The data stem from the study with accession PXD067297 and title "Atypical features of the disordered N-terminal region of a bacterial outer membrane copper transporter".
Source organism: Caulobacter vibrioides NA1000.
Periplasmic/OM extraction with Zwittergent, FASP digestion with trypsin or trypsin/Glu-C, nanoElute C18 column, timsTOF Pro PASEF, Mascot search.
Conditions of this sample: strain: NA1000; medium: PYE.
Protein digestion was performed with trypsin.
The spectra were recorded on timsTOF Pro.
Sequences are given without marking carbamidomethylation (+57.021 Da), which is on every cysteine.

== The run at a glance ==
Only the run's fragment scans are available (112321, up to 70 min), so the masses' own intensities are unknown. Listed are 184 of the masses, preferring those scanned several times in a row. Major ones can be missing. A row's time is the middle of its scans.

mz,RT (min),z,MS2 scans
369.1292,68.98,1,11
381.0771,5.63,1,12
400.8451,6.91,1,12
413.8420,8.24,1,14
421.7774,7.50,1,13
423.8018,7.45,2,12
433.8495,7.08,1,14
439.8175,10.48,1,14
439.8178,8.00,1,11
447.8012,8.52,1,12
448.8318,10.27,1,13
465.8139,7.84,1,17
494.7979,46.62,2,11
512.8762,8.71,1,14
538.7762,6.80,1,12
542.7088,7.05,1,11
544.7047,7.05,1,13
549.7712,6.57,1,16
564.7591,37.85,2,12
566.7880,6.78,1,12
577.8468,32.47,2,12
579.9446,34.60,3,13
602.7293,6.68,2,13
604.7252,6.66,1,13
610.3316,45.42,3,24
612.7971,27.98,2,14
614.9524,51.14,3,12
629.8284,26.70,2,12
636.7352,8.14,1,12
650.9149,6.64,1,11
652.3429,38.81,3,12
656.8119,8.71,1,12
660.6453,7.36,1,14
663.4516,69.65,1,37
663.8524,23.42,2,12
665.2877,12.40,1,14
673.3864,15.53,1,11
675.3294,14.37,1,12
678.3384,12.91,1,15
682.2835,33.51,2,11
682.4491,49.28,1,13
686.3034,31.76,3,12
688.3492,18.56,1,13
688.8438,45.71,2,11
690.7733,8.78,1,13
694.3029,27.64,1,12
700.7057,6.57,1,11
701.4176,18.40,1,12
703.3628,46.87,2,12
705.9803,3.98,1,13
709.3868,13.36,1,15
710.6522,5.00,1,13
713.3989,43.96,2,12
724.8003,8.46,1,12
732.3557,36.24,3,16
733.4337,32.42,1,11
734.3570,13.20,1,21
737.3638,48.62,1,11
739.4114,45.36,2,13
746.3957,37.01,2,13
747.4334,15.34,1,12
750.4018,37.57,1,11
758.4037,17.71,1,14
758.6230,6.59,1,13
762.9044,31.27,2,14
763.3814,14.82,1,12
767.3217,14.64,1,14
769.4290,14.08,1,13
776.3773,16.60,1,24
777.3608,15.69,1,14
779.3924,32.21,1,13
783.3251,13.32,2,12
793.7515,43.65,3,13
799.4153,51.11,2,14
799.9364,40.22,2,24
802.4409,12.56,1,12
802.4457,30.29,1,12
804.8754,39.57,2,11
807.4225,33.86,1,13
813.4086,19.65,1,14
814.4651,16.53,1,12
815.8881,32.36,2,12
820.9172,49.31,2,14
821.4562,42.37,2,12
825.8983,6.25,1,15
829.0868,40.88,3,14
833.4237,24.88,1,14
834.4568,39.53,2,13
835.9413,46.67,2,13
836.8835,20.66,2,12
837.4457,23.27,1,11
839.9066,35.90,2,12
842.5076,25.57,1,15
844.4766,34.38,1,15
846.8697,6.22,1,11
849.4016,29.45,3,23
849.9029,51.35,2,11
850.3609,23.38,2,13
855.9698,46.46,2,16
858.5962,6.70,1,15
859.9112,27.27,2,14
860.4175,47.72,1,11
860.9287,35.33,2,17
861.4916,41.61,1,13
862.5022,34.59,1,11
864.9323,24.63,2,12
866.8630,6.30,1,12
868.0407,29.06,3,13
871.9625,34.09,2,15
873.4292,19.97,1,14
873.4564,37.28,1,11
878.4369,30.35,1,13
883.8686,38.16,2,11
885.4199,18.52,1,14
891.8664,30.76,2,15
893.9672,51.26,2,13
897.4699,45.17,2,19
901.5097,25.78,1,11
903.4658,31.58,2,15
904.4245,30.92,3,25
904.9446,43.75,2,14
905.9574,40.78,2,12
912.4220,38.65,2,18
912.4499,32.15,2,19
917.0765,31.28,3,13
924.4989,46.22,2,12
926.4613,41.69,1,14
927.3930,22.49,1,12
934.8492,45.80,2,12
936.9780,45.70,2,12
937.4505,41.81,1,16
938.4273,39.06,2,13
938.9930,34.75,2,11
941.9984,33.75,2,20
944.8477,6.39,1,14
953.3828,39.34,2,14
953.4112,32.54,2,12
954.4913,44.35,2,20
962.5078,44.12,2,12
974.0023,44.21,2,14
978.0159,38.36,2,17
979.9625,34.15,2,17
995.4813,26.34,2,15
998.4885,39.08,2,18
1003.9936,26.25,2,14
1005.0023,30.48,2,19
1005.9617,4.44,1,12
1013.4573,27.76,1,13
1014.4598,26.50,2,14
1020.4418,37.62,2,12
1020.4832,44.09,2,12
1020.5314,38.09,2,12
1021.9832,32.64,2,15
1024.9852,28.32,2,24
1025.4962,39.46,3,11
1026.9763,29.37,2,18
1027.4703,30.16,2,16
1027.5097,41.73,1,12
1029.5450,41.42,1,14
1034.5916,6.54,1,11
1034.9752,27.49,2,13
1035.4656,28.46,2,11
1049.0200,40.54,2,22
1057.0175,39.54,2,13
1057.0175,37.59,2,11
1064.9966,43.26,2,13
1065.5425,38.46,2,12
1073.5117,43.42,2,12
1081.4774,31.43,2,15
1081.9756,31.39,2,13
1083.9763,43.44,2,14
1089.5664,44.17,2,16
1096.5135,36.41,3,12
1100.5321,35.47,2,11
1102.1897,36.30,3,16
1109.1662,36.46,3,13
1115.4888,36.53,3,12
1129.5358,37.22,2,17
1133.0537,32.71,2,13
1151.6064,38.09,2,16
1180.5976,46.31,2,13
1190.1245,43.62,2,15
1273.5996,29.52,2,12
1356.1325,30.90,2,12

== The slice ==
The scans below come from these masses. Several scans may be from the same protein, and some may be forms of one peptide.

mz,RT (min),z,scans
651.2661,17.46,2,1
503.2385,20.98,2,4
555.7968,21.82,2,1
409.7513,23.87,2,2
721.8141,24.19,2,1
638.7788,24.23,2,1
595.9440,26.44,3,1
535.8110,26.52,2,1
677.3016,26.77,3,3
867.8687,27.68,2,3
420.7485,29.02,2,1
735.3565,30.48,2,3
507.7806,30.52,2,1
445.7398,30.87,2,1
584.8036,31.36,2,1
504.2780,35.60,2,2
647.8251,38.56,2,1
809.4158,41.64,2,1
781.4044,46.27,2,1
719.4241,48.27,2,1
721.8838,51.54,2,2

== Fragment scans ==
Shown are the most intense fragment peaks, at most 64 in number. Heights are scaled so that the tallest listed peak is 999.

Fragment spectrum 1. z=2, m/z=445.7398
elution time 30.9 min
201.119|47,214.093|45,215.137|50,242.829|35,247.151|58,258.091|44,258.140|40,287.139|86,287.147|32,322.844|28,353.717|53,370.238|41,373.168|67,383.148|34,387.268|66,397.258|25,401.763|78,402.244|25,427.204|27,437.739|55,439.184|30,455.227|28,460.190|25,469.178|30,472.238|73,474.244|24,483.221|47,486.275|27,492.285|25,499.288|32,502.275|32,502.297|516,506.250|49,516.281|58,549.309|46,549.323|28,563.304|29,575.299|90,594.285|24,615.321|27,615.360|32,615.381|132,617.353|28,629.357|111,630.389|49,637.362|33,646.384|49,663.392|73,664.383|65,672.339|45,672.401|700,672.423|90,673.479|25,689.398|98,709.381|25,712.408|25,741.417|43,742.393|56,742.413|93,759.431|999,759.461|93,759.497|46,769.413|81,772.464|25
Peptide call: MSGIDVLR
Chance of being right: 99%
Source protein: Cell cycle transcriptional regulator CtrA (ctrA, B8H358)
Ion assignments: 258.091 b3-H2O; 373.168 internal SGID; 387.268 y3; 502.297 y4; 615.381 y5; 672.401 y6; 741.417 y7-H2O; 742.413 y7-NH3; 759.431 y7

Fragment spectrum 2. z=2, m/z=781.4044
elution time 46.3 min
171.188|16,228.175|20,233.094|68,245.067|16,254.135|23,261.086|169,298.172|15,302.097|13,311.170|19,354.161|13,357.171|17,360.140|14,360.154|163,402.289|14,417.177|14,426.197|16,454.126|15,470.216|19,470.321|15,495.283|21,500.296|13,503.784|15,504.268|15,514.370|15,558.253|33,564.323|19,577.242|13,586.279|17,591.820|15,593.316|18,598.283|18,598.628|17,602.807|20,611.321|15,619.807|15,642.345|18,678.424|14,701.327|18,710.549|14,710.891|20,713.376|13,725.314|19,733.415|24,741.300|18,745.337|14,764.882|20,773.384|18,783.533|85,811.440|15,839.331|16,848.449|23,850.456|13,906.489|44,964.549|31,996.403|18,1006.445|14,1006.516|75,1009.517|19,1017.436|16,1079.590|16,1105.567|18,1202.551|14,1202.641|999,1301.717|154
Peptide call: MQ(deam)VPVTGDAVATLMK
Chance of being right: 50%
Competing matches: another sequence or form 50%
Source protein: Probable transcriptional regulatory protein CCNA_03352 (CCNA_03352, B8H462), if the peptide is right
Ion assignments: 233.094 a2; 261.086 b2; 298.172 internal PVT; 357.171 internal DAVA; 360.154 b3; 593.316 y12-NH3++; 642.345 y13-H2O++; 733.415 y7; 848.449 y8; 1006.516 y10; 1105.567 y11; 1202.641 y12; 1301.717 y13

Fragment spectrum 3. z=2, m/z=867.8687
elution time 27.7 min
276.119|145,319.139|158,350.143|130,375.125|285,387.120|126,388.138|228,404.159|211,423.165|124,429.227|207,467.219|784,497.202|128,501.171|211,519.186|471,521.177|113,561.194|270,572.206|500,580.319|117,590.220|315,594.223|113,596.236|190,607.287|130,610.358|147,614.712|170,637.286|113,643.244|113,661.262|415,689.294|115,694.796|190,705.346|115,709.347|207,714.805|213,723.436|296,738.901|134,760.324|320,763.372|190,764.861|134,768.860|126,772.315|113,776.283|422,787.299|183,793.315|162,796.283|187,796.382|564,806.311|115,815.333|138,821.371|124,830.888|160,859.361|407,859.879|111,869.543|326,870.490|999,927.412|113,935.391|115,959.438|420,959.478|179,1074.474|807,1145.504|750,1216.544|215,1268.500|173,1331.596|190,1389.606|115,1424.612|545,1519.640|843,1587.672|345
Peptide call: SQMGDAADYSEIRYE
Chance of being right: 99%
Source protein: Probable transcriptional regulatory protein CCNA_03352 (CCNA_03352, B8H462)
Ion assignments: 319.139 a3; 404.159 b4; 467.219 y3; 501.171 b5-H2O; 519.186 b5; 572.206 b6-H2O; 580.319 y4; 590.220 b6; 643.244 b7-H2O; 661.262 b7; 694.796 y12++; 709.347 y5; 760.324 y13++; 776.283 b8; 796.382 y6; 815.333 y14-H2O++; 859.361 prec-NH3++; 959.438 y7; 1074.474 y8; 1145.504 y9; 1216.544 y10; 1268.500 b12; 1331.596 y11; 1424.612 b13; 1519.640 y13; 1587.672 b14

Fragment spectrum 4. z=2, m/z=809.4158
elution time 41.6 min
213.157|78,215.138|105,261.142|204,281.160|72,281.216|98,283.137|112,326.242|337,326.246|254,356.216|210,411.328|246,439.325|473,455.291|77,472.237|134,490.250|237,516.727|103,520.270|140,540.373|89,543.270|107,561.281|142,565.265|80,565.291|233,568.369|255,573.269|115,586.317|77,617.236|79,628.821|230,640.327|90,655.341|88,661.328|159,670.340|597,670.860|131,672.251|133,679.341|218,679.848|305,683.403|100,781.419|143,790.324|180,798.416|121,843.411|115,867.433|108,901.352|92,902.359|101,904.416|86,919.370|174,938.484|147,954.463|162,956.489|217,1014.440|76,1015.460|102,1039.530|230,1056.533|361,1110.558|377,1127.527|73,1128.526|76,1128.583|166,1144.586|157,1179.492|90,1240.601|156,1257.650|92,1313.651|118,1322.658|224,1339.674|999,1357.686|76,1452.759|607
Peptide call: VLLIEDDSATAQTIE
Chance of being right: 99%
Source protein: Cell cycle transcriptional regulator CtrA (ctrA, B8H358)
Ion assignments: 213.157 b2; 215.138 internal TI; 261.142 y2; 326.246 b3; 356.216 internal LIE; 411.328 a4; 439.325 b4; 472.237 y4-H2O; 490.250 y4; 540.373 a5; 543.270 y5-H2O; 561.281 y5; 568.369 b5; 683.403 b6; 798.416 b7; 867.433 b8-H2O; 938.484 b9-H2O; 956.489 b9; 1039.530 b10-H2O; 1110.558 b11-H2O; 1128.583 b11; 1179.492 y11; 1339.674 b13-H2O; 1357.686 b13; 1452.759 b14-H2O

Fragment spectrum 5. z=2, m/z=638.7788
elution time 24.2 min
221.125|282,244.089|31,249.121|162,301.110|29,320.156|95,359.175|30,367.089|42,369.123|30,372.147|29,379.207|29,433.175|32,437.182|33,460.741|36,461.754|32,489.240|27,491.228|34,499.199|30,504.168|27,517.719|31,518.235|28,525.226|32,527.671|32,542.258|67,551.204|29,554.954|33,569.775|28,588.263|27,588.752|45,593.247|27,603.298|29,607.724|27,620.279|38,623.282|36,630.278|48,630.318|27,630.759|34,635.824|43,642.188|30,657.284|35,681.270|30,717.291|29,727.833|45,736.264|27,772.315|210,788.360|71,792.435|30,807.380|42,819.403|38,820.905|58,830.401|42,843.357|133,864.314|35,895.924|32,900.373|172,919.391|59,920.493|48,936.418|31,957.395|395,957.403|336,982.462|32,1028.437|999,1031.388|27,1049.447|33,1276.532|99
Peptide call: TFAGGADDYMTK
Chance of being right: 99%
Source protein: Cell cycle transcriptional regulator CtrA (ctrA, B8H358)
Ion assignments: 221.125 a2; 249.121 b2; 320.156 b3; 359.175 b4-H2O; 379.207 y3; 542.258 y4; 588.263 y11++; 620.279 b7; 630.278 prec-NH3++; 657.284 y5; 717.291 b8-H2O; 772.315 y6; 843.357 y7; 900.373 y8; 957.395 y9; 1028.437 y10

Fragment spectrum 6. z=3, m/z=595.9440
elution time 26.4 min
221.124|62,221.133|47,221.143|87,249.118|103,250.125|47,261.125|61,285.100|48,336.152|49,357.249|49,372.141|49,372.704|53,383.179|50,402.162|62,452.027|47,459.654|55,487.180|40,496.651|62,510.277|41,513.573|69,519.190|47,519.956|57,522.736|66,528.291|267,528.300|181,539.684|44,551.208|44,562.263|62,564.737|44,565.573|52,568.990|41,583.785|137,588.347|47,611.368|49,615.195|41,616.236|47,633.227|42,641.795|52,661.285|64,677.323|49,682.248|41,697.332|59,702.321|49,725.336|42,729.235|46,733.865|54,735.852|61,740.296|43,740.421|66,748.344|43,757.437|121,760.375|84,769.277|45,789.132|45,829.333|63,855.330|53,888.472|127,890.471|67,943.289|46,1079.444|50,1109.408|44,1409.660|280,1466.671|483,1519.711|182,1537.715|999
Compared with scan 5, this peptide measures about 509.27 Da heavier. Recurring here: scan 5's b2. Moved by the same mass: that scan's y3 to 888.472 (y7 here), y8 to 1409.660 (y12 here), y9 to 1466.671 (y13 here), y10 to 1537.715 (y14 here).
Peptide call: TFAGGADDYMTKPFHK
Chance of being right: 90%
Source protein: Cell cycle transcriptional regulator CtrA (ctrA, B8H358)
Ion assignments: 249.118 b2; 510.277 y4-H2O; 528.291 y4; 562.263 y15+++; 583.785 y9++; 725.336 y13-NH3++; 740.421 y6-NH3; 757.437 y6; 888.472 y7; 1409.660 y12; 1466.671 y13; 1519.711 y14-H2O; 1537.715 y14

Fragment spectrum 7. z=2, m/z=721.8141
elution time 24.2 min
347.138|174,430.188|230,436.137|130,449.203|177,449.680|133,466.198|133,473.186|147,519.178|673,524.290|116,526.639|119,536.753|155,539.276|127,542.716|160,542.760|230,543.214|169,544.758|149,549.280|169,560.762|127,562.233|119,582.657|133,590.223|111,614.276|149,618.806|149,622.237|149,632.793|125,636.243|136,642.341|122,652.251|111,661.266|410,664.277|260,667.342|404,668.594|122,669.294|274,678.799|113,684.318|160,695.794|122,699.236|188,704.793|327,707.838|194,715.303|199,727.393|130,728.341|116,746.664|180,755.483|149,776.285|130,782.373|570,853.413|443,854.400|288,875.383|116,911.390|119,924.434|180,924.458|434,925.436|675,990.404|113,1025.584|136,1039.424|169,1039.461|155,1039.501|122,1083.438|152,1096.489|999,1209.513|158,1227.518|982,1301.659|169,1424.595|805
Against scan 3, this peptide measures about 292.11 Da lighter. The peaks in common include scan 3's b5, b6, b7 and b8. Moved by the same mass: scan 3's y7 to 667.342 (y5 here), y8 to 782.373 (y6 here), y9 to 853.413 (y7 here), y10 to 924.434 (y8 here), y13 to 1227.518 (y11 here).
Peptide call: SQMGDAADYSEIR
Chance of being right: 99%
Source protein: Probable transcriptional regulatory protein CCNA_03352 (CCNA_03352, B8H462)
Ion assignments: 347.138 b3; 519.178 b5; 590.223 b6; 614.276 y11++; 661.266 b7; 667.342 y5; 669.294 y12-H2O++; 776.285 b8; 782.373 y6; 853.413 y7; 924.434 y8; 1039.461 y9; 1096.489 y10; 1209.513 y11-H2O; 1227.518 y11

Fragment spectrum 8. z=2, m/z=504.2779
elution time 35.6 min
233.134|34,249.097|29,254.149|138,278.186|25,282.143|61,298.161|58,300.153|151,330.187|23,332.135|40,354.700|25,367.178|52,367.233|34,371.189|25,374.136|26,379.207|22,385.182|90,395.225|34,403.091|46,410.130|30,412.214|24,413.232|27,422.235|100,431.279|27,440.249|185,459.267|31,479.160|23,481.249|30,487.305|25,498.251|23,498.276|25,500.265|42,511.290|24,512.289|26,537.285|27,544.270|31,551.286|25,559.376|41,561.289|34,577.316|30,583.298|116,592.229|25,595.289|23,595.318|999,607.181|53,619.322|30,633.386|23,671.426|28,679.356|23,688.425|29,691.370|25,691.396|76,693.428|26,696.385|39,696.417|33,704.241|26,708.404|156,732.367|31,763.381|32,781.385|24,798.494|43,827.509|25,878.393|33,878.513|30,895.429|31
Peptide call: EGLLPLTQH
Chance of being right: 98%
Source protein: Putative aldolase class 2 protein CC_1201 (CC_1201, Q9A8Z4)
Ion assignments: 282.143 b3-H2O; 298.161 y5++; 300.153 b3; 354.700 y6++; 367.178 y3-H2O; 385.182 y3; 395.225 b4-H2O; 413.232 b4; 440.249 internal PLTQ; 481.249 y4-NH3; 498.276 y4; 577.316 y5-H2O; 595.318 y5; 691.370 y6-NH3; 708.404 y6; 878.513 y8

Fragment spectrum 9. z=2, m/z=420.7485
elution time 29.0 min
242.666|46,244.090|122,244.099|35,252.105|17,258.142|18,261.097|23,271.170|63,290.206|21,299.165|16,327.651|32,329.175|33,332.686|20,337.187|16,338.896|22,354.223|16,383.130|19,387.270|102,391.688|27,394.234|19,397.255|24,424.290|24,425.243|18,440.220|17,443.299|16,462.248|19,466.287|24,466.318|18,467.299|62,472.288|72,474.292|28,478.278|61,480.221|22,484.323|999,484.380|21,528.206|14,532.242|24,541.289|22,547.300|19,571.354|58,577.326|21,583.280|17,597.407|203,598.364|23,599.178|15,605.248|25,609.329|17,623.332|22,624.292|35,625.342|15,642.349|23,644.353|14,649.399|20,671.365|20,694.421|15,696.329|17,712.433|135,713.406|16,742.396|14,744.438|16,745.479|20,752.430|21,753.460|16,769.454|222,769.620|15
Peptide call: AGDLPVLR
Chance of being right: 99%
Source protein: Lipoprotein-releasing system ATP-binding protein LolD 2 (lolD2, Q9A6Z7)
Ion assignments: 242.666 y4++; 244.090 b3; 387.270 y3; 467.299 y4-NH3; 484.323 y4; 597.407 y5; 694.421 y6-H2O; 712.433 y6; 752.430 y7-NH3; 769.454 y7

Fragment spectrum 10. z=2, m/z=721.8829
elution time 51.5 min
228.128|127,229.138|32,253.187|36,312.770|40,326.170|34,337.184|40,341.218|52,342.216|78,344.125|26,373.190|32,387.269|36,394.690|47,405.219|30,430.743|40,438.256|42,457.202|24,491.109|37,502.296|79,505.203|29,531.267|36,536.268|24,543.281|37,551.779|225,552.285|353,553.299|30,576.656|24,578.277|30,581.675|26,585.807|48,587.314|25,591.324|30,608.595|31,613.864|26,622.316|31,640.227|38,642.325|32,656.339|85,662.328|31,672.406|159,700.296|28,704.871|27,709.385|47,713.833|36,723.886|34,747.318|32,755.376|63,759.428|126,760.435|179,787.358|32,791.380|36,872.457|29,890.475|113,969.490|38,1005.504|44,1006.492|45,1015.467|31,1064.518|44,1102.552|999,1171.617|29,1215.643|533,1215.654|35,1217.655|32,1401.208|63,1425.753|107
Against scan 1, this peptide measures about 552.29 Da heavier. The peaks in common include scan 1's y3, y4, y6 and y7.
Peptide call: LNLPDMSGIDVLR
Chance of being right: 99%
Source protein: Cell cycle transcriptional regulator CtrA (ctrA, B8H358)
Ion assignments: 326.170 internal LPD; 341.218 b3; 344.125 internal PDM; 387.269 y3; 502.296 y4; 536.268 b5-NH3; 551.779 y10++; 553.299 b5; 656.339 y12-H2O++; 672.406 y6; 759.428 y7; 872.457 y8-H2O; 890.475 y8; 1005.504 y9; 1102.552 y10; 1215.643 y11

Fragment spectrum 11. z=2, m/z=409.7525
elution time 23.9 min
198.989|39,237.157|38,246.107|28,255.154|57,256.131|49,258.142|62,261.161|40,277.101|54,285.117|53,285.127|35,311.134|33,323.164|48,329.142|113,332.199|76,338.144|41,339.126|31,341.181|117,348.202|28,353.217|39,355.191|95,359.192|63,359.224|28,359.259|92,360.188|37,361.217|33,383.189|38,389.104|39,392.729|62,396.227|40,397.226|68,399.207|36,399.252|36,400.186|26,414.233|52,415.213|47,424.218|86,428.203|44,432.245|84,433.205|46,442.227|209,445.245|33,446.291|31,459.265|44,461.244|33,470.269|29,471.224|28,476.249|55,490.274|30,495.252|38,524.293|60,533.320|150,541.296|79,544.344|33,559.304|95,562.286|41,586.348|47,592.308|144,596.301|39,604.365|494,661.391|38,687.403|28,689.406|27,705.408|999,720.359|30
Peptide call: ITASSLVK
Chance of being right: 99%
Source protein: Putative aldolase class 2 protein CC_1201 (CC_1201, Q9A8Z4)
Ion assignments: 246.107 internal ASS; 353.217 y7++; 355.191 b4-H2O; 359.259 y3; 442.227 b5-H2O; 446.291 y4; 533.320 y5; 586.348 y6-H2O; 604.365 y6; 687.403 y7-H2O; 705.408 y7

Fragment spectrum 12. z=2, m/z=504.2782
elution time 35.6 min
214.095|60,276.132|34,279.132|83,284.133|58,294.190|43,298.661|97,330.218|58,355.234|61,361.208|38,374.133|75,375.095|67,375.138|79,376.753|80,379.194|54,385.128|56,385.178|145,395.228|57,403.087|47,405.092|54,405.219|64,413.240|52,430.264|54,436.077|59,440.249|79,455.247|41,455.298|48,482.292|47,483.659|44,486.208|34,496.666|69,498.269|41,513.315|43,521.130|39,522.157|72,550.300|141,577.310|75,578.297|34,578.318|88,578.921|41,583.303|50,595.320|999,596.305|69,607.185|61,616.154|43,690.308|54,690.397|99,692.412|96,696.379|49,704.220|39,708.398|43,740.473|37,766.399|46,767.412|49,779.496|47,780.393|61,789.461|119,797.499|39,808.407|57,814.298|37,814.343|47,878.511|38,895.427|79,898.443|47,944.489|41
Same precursor as scan 8 and at about the same time. Shared peaks include scan 8's b4, y3, y4, y5, y6 and y8.
Peptide call: EGLLPLTQH
Chance of being right: 99%
Source protein: Putative aldolase class 2 protein CC_1201 (CC_1201, Q9A8Z4)
Ion assignments: 284.133 y2; 385.178 y3; 395.228 b4-H2O; 413.240 b4; 440.249 internal PLTQ; 498.269 y4; 577.310 y5-H2O; 578.297 y5-NH3; 595.320 y5; 690.397 y6-H2O; 708.398 y6; 878.511 y8

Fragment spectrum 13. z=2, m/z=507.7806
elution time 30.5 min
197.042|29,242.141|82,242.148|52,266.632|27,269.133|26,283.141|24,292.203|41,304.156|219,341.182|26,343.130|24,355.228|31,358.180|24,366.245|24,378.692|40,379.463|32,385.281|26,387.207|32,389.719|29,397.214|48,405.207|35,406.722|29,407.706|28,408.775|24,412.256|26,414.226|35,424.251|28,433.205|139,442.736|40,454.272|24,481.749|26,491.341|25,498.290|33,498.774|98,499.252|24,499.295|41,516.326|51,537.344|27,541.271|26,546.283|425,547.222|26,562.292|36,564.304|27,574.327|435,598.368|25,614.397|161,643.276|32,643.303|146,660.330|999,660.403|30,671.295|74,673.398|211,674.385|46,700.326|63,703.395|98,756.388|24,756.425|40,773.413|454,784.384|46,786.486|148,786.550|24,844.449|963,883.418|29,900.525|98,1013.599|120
Peptide call: GIALNLEER
Chance of being right: 99%
Source protein: Putative aldolase class 2 protein CC_1201 (CC_1201, Q9A8Z4)
Ion assignments: 242.148 b3; 304.156 y2; 355.228 b4; 378.692 y6-NH3++; 387.207 y6++; 412.256 internal IALN; 433.205 y3; 498.774 prec-H2O++; 546.283 y4; 643.303 y5-NH3; 660.330 y5; 756.388 y6-NH3; 773.413 y6; 844.449 y7

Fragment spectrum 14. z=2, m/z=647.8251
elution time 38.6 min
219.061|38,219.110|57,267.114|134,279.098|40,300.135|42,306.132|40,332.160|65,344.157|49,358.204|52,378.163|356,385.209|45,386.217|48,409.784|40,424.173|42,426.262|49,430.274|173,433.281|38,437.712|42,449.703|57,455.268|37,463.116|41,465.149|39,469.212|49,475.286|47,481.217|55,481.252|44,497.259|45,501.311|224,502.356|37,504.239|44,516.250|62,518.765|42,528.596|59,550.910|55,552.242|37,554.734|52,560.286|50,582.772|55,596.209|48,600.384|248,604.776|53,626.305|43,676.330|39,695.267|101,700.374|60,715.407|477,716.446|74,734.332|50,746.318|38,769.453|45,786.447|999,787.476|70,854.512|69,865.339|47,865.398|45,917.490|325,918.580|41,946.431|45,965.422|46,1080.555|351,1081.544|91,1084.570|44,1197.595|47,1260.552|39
Peptide call: VDYMADVAGVVR
Chance of being right: 99%
Source protein: Porin (CCNA_02982, A0A0H3CBY4)
Ion assignments: 279.098 internal DY; 358.204 y7++; 378.163 b3; 385.209 y8-NH3++; 430.274 y4; 501.311 y5; 600.384 y6; 695.267 b6; 715.407 y7; 786.447 y8; 917.490 y9; 1080.555 y10

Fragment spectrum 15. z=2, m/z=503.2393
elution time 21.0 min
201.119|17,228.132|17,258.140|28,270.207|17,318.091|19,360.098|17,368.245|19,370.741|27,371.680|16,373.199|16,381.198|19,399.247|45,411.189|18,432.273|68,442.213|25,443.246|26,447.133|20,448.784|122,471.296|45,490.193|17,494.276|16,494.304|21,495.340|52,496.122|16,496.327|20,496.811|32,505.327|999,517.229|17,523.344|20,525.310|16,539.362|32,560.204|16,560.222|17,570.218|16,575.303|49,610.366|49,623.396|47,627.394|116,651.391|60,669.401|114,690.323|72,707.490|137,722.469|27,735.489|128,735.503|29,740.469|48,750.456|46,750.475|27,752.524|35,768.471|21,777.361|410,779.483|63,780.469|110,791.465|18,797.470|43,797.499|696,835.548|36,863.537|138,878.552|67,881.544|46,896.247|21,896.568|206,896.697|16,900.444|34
Peptide call: DISDEDLAK
Chance of being right: 70%
Competing matches: another sequence or form 30%
Source protein: Probable transcriptional regulatory protein CCNA_03352 (CCNA_03352, B8H462), if the peptide is right
Ion assignments: 560.222 b5; 575.303 y5; 690.323 y6; 777.361 y7

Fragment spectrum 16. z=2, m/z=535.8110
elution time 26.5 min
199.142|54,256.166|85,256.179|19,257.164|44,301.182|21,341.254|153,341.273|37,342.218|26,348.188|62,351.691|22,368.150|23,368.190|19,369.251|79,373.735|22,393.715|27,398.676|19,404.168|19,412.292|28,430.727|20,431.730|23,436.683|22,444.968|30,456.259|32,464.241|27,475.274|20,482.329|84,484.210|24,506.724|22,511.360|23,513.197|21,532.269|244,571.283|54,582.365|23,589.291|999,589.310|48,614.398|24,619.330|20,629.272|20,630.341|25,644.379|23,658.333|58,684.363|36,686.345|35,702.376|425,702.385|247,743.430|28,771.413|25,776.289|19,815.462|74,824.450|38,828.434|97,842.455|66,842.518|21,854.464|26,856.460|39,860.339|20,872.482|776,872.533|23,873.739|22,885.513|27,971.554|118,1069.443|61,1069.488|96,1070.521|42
Peptide call: VVGLIGPSGSGK
Chance of being right: 99%
Source protein: Lipoprotein-releasing system ATP-binding protein LolD 2 (lolD2, Q9A6Z7)
Ion assignments: 199.142 b2; 256.166 b3; 341.254 a4; 348.188 y4; 351.691 y8++; 369.251 b4; 482.329 b5; 532.269 y6; 571.283 y7-H2O; 589.291 y7; 684.363 y8-H2O; 702.376 y8; 815.462 y9; 854.464 y10-H2O; 872.482 y10; 971.554 y11

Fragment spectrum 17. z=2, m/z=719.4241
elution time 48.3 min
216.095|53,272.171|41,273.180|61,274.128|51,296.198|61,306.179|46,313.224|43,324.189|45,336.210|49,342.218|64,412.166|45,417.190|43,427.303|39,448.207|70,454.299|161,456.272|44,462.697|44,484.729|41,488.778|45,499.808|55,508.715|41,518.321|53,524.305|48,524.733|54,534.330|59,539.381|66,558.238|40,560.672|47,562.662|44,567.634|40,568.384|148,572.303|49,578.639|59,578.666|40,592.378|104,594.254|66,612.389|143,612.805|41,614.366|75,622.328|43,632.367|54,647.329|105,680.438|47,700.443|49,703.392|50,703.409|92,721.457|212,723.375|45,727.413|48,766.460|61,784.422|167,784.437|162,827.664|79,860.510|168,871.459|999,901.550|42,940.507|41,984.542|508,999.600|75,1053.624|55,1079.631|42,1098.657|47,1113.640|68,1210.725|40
Peptide call: LNLLISGDQVLPR
Chance of being right: 99%
Source protein: Zinc metallohydrolase, glyoxalase II family (CCNA_00399, A0A0H3C3I8)
Ion assignments: 272.171 y2; 313.224 a3; 324.189 b3-NH3; 454.299 b4; 612.389 y5; 727.413 y6; 784.437 y7; 871.459 y8; 984.542 y9; 1079.631 y10-H2O; 1210.725 y11

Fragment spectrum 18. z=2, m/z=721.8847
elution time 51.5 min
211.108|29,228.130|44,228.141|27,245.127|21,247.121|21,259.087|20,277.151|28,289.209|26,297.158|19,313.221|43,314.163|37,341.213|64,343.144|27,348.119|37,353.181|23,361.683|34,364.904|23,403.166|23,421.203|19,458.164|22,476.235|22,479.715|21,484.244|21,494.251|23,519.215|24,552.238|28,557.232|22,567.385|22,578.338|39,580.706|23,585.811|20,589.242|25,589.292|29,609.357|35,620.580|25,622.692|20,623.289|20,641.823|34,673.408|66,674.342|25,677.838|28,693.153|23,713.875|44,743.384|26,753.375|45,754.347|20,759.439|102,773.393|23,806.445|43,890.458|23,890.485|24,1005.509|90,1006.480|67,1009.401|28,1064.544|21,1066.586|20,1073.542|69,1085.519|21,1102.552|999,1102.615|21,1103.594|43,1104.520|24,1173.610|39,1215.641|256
The same precursor as scan 10 and at about the same time. The peaks in common include scan 10's b3, y7, y8, y9, y10 and y11.
Peptide call: LNLPDMSGIDVLR
Chance of being right: 85%
Competing matches: another sequence or form 15%
Source protein: Cell cycle transcriptional regulator CtrA (ctrA, B8H358)
Ion assignments: 211.108 b2-NH3; 228.130 b2; 313.221 a3; 341.213 b3; 494.251 y9-H2O++; 754.347 b7-NH3; 759.439 y7; 890.485 y8; 1005.509 y9; 1085.519 y10-NH3; 1102.552 y10; 1215.641 y11

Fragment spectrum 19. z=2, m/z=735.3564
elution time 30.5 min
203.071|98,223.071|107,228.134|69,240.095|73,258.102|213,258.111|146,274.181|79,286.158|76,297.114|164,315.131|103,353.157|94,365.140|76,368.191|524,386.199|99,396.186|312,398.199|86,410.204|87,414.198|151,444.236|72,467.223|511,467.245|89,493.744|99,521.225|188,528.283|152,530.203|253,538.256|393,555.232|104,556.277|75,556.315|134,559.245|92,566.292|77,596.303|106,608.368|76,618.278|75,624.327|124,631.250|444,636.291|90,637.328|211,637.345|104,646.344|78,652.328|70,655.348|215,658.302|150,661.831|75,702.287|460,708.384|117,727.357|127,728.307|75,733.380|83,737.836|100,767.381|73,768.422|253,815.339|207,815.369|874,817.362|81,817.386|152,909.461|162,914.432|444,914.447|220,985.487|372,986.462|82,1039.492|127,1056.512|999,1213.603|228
Peptide call: EQGVAAVIATHNME
Chance of being right: 99%
Source protein: Lipoprotein-releasing system ATP-binding protein LolD 2 (lolD2, Q9A6Z7)
Ion assignments: 228.134 internal GVA; 240.095 b2-H2O; 258.111 b2; 297.114 b3-H2O; 315.131 b3; 353.157 internal THN; 396.186 b4-H2O; 414.198 b4; 467.223 b5-H2O; 530.203 y4; 538.256 b6-H2O; 556.277 b6; 596.303 b12++; 631.250 y5; 637.328 b7-H2O; 655.348 b7; 661.831 b13++; 702.287 y6; 768.422 b8; 815.369 y7; 914.447 y8; 985.487 y9; 1039.492 y10-NH3; 1056.512 y10

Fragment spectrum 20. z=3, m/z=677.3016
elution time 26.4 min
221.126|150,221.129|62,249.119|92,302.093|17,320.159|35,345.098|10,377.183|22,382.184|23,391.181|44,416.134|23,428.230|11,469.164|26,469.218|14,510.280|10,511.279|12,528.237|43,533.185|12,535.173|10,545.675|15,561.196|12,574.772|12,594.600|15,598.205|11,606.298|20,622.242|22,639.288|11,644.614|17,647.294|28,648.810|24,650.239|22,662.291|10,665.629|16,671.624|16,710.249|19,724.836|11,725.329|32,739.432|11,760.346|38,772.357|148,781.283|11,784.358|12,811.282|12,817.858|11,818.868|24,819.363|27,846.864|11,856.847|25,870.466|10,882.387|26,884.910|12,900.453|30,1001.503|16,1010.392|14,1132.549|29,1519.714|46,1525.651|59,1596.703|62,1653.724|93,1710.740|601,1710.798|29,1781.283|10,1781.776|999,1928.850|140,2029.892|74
Compared with scan 6, this peptide measures about 244.07 Da heavier. Recurring here: scan 6's b2. Shifted by that mass: that scan's y4 to 772.357 (y6 here), y6 to 1001.503 (y8 here), y7 to 1132.549 (y9 here), y12 to 1653.724 (y14 here), y13 to 1710.740 (y15 here).
Peptide call: TFAGGADDYMTKPFHKDE
Chance of being right: 99%
Source protein: Cell cycle transcriptional regulator CtrA (ctrA, B8H358)
Ion assignments: 221.129 a2; 249.119 b2; 320.159 b3; 377.183 b4; 382.184 internal PFH; 391.181 y3; 510.280 internal KPFH; 528.237 y4; 594.600 y16+++; 671.624 prec-NH3+++; 772.357 y6; 846.864 y15-H2O++; 882.387 y16-H2O++; 900.453 y7; 1001.503 y8; 1132.549 y9; 1525.651 y12; 1596.703 y13; 1653.724 y14; 1710.740 y15; 1781.776 y16; 1928.850 y17; 2029.892 prec

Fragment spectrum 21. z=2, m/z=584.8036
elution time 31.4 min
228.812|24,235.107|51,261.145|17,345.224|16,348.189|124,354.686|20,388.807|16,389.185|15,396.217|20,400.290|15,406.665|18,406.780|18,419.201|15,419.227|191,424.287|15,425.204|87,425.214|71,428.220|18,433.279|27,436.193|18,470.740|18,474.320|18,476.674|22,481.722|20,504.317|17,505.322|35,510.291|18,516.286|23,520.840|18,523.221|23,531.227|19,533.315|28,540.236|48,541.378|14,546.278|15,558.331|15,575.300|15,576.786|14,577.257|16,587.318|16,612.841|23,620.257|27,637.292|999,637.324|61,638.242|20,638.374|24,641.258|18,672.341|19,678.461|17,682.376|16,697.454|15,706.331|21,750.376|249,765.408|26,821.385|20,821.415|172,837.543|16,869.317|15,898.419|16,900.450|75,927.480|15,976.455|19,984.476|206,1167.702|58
Peptide call: AIYALPDSYR
Chance of being right: 99%
Source protein: Zinc metallohydrolase, glyoxalase II family (CCNA_00399, A0A0H3C3I8)
Ion assignments: 235.107 internal YA; 348.189 b3; 419.227 b4; 425.214 y3; 540.236 y4; 637.292 y5; 750.376 y6; 821.415 y7; 984.476 y8

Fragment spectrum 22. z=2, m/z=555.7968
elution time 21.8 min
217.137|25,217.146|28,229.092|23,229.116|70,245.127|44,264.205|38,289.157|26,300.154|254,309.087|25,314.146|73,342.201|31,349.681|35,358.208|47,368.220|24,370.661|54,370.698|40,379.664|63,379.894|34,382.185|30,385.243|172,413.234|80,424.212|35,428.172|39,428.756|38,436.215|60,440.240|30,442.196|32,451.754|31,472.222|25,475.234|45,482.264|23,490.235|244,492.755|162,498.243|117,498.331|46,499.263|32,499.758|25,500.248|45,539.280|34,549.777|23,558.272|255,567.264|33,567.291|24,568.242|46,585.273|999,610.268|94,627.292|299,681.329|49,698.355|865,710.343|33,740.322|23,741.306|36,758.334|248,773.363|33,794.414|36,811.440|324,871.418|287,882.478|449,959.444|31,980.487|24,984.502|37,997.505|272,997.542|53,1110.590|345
Peptide call: IDALISGHER
Chance of being right: 99%
Source protein: Zinc metallohydrolase, glyoxalase II family (CCNA_00399, A0A0H3C3I8)
Ion assignments: 229.116 b2; 300.154 b3; 349.681 y6++; 385.243 a4; 413.234 b4; 498.243 y4; 499.263 y9++; 567.264 y5-H2O; 568.242 y5-NH3; 585.273 y5; 681.329 y6-NH3; 698.355 y6; 794.414 y7-NH3; 811.440 y7; 882.478 y8; 980.487 y9-NH3; 997.505 y9; 1110.590 prec

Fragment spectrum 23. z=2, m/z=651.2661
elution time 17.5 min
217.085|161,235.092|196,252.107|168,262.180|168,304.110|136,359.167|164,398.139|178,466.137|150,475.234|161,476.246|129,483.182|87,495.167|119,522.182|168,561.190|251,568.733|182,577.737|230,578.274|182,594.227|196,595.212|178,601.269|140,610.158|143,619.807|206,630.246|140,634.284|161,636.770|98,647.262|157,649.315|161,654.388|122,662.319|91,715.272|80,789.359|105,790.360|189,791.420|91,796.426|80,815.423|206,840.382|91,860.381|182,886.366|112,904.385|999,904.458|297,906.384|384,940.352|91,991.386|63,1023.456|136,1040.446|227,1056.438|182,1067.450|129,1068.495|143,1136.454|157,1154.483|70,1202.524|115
Peptide call: KSQMGDAADYSE
Chance of being right: 85%
Competing matches: another sequence or form 15%
Source protein: Probable transcriptional regulatory protein CCNA_03352 (CCNA_03352, B8H462)
Ion assignments: 217.085 y2-H2O; 235.092 y2; 475.234 b4; 568.733 b11-H2O++; 789.359 b8; 886.366 b9-H2O; 904.385 b9; 1067.450 b10; 1154.483 b11

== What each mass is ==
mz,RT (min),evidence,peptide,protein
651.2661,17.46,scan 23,KSQMGDAADYSE,CCNA_03352
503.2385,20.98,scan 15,DISDEDLAK (uncertain),"CCNA_03352, if the peptide is right"
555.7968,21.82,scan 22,IDALISGHER,"Zinc metallohydrolase, glyoxalase II family (A0A0H3C3I8)"
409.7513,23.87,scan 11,ITASSLVK,CC_1201
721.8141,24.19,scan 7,SQMGDAADYSEIR,CCNA_03352
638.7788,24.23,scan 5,TFAGGADDYMTK,ctrA
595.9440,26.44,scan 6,TFAGGADDYMTKPFHK,ctrA
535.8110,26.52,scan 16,VVGLIGPSGSGK,lolD2
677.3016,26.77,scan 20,TFAGGADDYMTKPFHKDE,ctrA
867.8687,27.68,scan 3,SQMGDAADYSEIRYE,CCNA_03352
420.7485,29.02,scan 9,AGDLPVLR,lolD2
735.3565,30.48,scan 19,EQGVAAVIATHNME,lolD2
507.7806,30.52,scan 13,GIALNLEER,CC_1201
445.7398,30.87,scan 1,MSGIDVLR,ctrA
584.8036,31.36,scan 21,AIYALPDSYR,"Zinc metallohydrolase, glyoxalase II family (A0A0H3C3I8)"
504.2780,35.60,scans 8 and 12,EGLLPLTQH,CC_1201
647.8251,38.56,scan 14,VDYMADVAGVVR,Porin (A0A0H3CBY4)
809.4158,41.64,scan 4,VLLIEDDSATAQTIE,ctrA
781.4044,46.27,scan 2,MQ(deam)VPVTGDAVATLMK (uncertain),"CCNA_03352, if the peptide is right"
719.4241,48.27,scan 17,LNLLISGDQVLPR,"Zinc metallohydrolase, glyoxalase II family (A0A0H3C3I8)"
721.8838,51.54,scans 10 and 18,LNLPDMSGIDVLR,ctrA

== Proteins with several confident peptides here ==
- Scans 1, 4, 5, 6, 10, 18 and 20: 6 peptides of Cell cycle transcriptional regulator CtrA (ctrA, B8H358). These scans cover residues 3-17, 52-64 and 90-107 of its 231 residues.
- Scans 3, 7 and 23: 3 peptides of Probable transcriptional regulatory protein CCNA_03352 (CCNA_03352, B8H462). These scans cover residues 72-87 of its 251 residues. Scans 2 and 15 may belong here too.
- Scans 8, 11, 12 and 13: 3 peptides of Putative aldolase class 2 protein CC_1201 (CC_1201, Q9A8Z4). These scans cover residues 69-76, 128-136 and 151-159 of its 257 residues.
- Scans 9, 16 and 19: 3 peptides of Lipoprotein-releasing system ATP-binding protein LolD 2 (lolD2, Q9A6Z7). These scans cover residues 19-26, 37-48 and 194-207 of its 228 residues.
- Scans 17, 21 and 22: 3 peptides of Zinc metallohydrolase, glyoxalase II family (CCNA_00399, A0A0H3C3I8). These scans cover residues 177-186, 221-233 and 285-294 of its 365 residues.